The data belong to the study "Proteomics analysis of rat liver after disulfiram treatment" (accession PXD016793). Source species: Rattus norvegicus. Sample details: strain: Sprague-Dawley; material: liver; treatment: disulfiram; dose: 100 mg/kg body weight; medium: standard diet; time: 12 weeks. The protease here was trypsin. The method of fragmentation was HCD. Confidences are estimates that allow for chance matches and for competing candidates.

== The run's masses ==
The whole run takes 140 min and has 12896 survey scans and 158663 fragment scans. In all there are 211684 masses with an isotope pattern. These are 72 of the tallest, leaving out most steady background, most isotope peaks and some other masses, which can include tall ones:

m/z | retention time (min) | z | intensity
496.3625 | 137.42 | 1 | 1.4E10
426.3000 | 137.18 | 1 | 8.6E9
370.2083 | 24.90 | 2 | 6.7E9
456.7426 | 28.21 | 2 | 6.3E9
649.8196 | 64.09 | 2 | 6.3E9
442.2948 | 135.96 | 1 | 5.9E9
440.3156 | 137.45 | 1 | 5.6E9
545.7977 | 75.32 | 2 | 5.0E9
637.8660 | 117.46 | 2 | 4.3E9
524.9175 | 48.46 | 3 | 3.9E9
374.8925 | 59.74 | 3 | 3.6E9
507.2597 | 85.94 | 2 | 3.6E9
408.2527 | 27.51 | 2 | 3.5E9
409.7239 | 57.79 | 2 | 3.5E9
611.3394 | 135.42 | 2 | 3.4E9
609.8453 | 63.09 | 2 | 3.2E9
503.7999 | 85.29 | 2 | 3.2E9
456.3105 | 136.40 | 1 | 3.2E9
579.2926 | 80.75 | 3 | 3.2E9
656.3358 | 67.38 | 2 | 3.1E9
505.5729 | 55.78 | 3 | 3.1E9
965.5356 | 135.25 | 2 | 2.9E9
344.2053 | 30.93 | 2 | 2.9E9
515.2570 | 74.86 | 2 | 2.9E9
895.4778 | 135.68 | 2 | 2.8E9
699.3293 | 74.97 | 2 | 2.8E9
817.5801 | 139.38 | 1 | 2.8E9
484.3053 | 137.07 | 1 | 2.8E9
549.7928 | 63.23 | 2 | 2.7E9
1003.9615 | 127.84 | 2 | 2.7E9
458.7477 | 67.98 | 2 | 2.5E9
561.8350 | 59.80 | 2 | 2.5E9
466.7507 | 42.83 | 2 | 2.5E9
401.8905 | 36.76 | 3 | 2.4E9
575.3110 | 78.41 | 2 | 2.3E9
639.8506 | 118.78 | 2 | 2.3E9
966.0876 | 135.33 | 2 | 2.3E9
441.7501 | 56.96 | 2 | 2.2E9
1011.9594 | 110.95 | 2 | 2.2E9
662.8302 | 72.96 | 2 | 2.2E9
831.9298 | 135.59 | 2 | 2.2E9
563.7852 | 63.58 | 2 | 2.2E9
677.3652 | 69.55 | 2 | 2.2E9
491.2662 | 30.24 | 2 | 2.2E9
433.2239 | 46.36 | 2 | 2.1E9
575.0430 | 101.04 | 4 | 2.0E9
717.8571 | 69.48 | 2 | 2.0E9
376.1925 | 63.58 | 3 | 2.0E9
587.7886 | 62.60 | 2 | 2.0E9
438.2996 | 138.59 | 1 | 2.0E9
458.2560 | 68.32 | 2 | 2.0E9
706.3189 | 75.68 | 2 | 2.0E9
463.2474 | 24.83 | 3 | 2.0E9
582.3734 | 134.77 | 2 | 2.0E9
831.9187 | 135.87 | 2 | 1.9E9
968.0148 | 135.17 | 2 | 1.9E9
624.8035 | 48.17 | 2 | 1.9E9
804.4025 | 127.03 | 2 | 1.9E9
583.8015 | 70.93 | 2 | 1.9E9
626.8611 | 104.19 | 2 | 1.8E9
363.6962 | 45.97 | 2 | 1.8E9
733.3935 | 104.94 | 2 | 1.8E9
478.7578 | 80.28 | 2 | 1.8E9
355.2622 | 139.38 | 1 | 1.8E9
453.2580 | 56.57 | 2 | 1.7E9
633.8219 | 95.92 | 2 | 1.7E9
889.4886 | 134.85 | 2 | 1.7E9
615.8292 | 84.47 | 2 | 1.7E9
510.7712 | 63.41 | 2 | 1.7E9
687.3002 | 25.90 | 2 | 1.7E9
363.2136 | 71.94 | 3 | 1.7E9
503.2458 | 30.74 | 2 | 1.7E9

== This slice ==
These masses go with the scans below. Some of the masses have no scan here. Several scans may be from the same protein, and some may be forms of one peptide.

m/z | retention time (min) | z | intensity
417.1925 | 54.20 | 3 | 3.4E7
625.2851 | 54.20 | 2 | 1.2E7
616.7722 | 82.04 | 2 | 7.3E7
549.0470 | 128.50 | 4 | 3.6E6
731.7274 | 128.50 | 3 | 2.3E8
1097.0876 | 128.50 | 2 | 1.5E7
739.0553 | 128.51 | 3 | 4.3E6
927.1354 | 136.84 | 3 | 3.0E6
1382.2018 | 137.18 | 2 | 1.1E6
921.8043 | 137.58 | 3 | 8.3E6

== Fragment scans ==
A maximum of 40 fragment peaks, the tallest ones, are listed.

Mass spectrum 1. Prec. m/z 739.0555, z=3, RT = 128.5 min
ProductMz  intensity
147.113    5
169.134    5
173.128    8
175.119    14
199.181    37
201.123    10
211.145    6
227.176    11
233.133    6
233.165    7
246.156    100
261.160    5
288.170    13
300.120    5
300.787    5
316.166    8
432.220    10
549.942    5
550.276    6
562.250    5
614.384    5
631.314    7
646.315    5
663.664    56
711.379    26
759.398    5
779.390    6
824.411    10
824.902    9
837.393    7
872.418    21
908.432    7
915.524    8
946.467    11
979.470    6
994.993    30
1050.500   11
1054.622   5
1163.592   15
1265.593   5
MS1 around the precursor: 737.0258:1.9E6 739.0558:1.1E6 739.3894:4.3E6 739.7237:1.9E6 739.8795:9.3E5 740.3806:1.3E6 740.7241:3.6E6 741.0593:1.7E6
Leading candidate: unidentified

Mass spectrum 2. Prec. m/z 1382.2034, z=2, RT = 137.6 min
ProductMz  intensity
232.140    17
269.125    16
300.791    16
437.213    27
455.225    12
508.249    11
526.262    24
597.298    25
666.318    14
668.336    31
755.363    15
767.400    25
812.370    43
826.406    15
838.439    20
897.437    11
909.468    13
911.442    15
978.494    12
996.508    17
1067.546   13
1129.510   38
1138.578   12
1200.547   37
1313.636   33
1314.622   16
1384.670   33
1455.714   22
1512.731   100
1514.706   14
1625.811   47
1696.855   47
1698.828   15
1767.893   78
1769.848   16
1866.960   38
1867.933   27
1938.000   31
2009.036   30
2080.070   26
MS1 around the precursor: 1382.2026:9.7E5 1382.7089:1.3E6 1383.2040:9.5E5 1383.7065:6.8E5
Leading candidate: SAAPGGGSVAAAVAALGAALASMVGQMTYGR (confidence 99%)
Source protein: Formimidoyltransferase-cyclodeaminase (Ftcd, O88618)
Marked peaks: 1512.731 y15; 1767.893 y18; 1696.855 y17; 1625.811 y16; 812.370 y7; 1866.960 y19; 1129.510 y10; 1200.547 y11; 1384.670 y13; 1313.636 y12; 1938.000 y20; 2009.036 b25; 2080.070 y22; 1455.714 y14; 996.508 b13; 232.140 y2; 269.125 internal PGGG; 755.363 b10; 826.406 b11; 911.442 y8; 666.318 b9-H2O; 1067.546 b14; 1138.578 b15; 455.225 internal PGGGSV; 978.494 b13-H2O; 897.437 b12

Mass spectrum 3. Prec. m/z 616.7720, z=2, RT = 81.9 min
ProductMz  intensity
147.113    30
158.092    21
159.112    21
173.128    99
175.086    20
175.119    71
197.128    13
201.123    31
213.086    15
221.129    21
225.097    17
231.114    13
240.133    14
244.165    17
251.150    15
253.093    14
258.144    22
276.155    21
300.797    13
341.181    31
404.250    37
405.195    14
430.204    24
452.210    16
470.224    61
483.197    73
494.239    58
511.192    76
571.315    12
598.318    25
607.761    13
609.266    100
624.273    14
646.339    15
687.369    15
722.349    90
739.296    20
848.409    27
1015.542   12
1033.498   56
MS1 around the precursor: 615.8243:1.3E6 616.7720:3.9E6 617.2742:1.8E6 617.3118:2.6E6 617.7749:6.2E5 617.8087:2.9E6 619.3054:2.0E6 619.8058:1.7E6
Leading candidate: (pyro)-QFDHLDSTMR (confidence 99%)
Source protein: Formimidoyltransferase-cyclodeaminase (Ftcd, O88618)
Marked peaks: 609.266 y5; 722.349 y6; 511.192 b4; 483.197 a4; 175.119 y1; 494.239 y4; 430.204 y7 2+; 158.092 y1-NH3; 739.296 b6; 624.273 b5; 231.114 a2; 607.761 precursor-H2O 2+

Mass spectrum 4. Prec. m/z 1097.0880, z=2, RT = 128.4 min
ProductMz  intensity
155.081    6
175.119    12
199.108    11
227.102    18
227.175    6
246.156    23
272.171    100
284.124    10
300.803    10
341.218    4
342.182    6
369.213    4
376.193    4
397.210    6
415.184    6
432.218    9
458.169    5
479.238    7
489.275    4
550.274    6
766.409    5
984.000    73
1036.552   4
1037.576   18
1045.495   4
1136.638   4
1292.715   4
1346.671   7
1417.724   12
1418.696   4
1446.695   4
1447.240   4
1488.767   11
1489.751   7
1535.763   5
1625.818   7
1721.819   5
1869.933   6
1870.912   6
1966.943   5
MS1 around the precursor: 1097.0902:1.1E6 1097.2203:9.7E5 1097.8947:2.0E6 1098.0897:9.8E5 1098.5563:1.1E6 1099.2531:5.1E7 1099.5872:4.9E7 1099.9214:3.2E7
Leading candidate: LIPPFHAASAQLTSLVDADAR (confidence 90%)
Source protein: Formimidoyltransferase-cyclodeaminase (Ftcd, O88618)
Marked peaks: 984.000 y19 2+; 246.156 y2; 1417.724 y14; 175.119 y1; 1488.767 y15; 432.218 y4; 479.238 internal PPFH; 1346.671 y13; 1625.818 y16; 1869.933 y18; 342.182 internal PPF; 550.274 internal PPFHA; 227.175 b2

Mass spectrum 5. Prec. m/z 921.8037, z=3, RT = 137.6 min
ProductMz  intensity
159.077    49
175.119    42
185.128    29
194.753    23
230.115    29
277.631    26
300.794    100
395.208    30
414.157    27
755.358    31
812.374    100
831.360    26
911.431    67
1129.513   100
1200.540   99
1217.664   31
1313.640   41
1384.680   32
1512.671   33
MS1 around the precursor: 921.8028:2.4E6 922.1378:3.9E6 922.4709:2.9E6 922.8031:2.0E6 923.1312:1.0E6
The same neutral mass as scan 2, at another charge and at about the same time. Shared peaks include scan 2's b10, y7, y8, y10, y11, y12 and y13.
Leading candidate: SAAPGGGSVAAAVAALGAALASMVGQMTYGR (confidence 90%)
Source protein: Formimidoyltransferase-cyclodeaminase (Ftcd, O88618)
Marked peaks: 1129.513 y10; 812.374 y7; 1200.540 y11; 911.431 y8; 159.077 b2; 175.119 y1; 1313.640 y12; 1384.680 y13; 755.358 b10; 395.208 y3; 230.115 b3; 185.128 internal AL

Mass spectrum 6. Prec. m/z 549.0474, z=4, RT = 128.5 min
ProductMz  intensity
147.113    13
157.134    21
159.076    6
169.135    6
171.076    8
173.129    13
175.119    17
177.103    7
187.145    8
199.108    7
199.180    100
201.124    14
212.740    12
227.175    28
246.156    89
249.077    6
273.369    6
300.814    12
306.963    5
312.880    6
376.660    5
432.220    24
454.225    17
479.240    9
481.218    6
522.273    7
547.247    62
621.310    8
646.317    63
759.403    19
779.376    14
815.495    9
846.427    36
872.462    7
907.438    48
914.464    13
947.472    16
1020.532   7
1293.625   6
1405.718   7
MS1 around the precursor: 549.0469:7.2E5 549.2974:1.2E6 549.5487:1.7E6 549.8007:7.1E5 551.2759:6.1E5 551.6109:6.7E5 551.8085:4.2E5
Same neutral mass as scan 4, in a different charge state and at about the same time. The peaks in common include that scan's b2, y1, y2 and y4.
Leading candidate: LIPPFHAASAQLTSLVDADAR (confidence 90%)
Source protein: Formimidoyltransferase-cyclodeaminase (Ftcd, O88618)
Marked peaks: 199.180 a2; 246.156 y2; 646.317 y6; 547.247 y5; 846.427 y8; 227.175 b2; 432.220 y4; 759.403 y7; 175.119 y1; 947.472 y9; 201.124 internal SL; 173.129 internal SL-CO; 479.240 internal PPFH; 872.462 b17-H2O 2+; 522.273 y10-NH3 2+; 159.076 internal AS

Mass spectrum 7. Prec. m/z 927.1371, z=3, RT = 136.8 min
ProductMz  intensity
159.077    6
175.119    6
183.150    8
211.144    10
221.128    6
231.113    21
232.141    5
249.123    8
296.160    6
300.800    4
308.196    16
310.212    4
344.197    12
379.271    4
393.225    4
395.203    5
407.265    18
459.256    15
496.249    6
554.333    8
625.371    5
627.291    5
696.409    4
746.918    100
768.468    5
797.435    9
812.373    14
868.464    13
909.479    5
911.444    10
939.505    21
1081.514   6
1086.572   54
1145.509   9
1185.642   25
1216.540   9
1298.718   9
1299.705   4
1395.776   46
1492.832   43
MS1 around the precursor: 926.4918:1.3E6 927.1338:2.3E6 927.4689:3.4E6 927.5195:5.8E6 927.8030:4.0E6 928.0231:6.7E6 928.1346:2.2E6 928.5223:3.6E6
Compared with scan 2, the neutral mass is about 16.00 Da heavier. Shared peaks include that scan's y2, y7 and y8. Moved by the same mass: that scan's y10 to 1145.509, y11 to 1216.540.
Leading candidate: SAAPGGGSVAAAVAALGAALASM(ox)VGQMTYGR (confidence 90%)
Source protein: Formimidoyltransferase-cyclodeaminase (Ftcd, O88618)
Marked peaks: 812.373 y7; 911.444 y8; 1216.540 y11; 1145.509 y10; 159.077 b2; 1081.514 y10-CH4SO; 496.249 y4; 175.119 y1; 395.203 y3; 627.291 y5; 232.141 y2
Probable co-eluting peptide: FTLPPLVFAAYQLAFR, 2+, precursor 927.52. Ions: 249.123 b2; 393.225 y3; 768.468 b7; 797.435 y6; 868.464 y7; 939.505 y8; 1086.572 y9; 1185.642 y10; 1298.718 y11; 1395.776 y12; 1492.832 y13

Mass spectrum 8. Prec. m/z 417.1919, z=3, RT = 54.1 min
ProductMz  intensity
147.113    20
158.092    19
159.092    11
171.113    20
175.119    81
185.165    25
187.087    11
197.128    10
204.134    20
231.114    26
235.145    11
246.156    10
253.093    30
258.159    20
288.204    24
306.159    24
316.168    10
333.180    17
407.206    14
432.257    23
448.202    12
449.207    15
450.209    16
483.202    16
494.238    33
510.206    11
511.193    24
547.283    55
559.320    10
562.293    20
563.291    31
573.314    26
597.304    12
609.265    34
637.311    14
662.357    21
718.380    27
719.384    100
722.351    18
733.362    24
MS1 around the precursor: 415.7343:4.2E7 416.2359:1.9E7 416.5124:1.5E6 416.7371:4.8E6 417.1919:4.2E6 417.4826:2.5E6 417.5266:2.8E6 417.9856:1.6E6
Relative to scan 3, the neutral mass is about 17.02 Da heavier. The peaks in common include scan 3's y1, y4, y5 and y6.
Leading candidate: QFDHLDSTMR (confidence 99%)
Source protein: Formimidoyltransferase-cyclodeaminase (Ftcd, O88618)
Marked peaks: 175.119 y1; 609.265 y5; 494.238 y4; 306.159 y2; 511.193 b4-NH3; 158.092 y1-NH3; 722.351 y6; 407.206 y3; 510.206 b4-H2O

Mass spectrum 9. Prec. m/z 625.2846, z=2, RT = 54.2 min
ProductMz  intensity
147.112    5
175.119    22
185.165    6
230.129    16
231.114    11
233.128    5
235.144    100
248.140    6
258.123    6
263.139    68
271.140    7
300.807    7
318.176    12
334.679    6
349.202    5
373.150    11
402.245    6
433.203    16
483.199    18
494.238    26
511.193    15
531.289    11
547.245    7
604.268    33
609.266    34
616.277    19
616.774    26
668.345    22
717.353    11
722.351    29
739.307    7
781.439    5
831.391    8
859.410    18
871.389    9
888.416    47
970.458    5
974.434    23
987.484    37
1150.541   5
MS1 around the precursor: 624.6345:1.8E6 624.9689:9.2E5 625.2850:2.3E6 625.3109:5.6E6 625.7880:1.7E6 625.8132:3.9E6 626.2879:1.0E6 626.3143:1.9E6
Same neutral mass as scan 8, at another charge and at about the same time. The peaks in common include that scan's y1, y4, y5 and y6.
Leading candidate: QFDHLDSTMR (confidence 99%)
Source protein: Formimidoyltransferase-cyclodeaminase (Ftcd, O88618)
Marked peaks: 609.266 y5; 722.351 y6; 494.238 y4; 616.774 precursor-NH3 2+; 974.434 y8; 175.119 y1; 616.277 precursor-H2O 2+; 859.410 y7; 511.193 b4-NH3; 373.150 b3-H2O; 739.307 b6-NH3; 258.123 b2-H2O; 248.140 a2

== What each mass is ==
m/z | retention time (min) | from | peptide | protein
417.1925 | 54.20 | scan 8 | QFDHLDSTMR | Ftcd
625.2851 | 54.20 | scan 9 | QFDHLDSTMR | Ftcd
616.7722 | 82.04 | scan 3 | (pyro)-QFDHLDSTMR | Ftcd
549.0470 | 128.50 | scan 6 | LIPPFHAASAQLTSLVDADAR | Ftcd
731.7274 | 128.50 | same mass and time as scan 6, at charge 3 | LIPPFHAASAQLTSLVDADAR | Ftcd
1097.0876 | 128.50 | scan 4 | LIPPFHAASAQLTSLVDADAR | Ftcd
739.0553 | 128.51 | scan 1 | unknown | -
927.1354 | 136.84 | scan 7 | SAAPGGGSVAAAVAALGAALASM(ox)VGQMTYGR | Ftcd
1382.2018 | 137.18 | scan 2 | SAAPGGGSVAAAVAALGAALASMVGQMTYGR | Ftcd
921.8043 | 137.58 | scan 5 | SAAPGGGSVAAAVAALGAALASMVGQMTYGR | Ftcd

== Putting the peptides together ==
- Scans 2, 3, 4, 5, 6, 7, 8 and 9: 3 peptides of Formimidoyltransferase-cyclodeaminase (Ftcd, O88618). These scans cover residues 351-381, 383-392 and 394-414 of its 541 residues.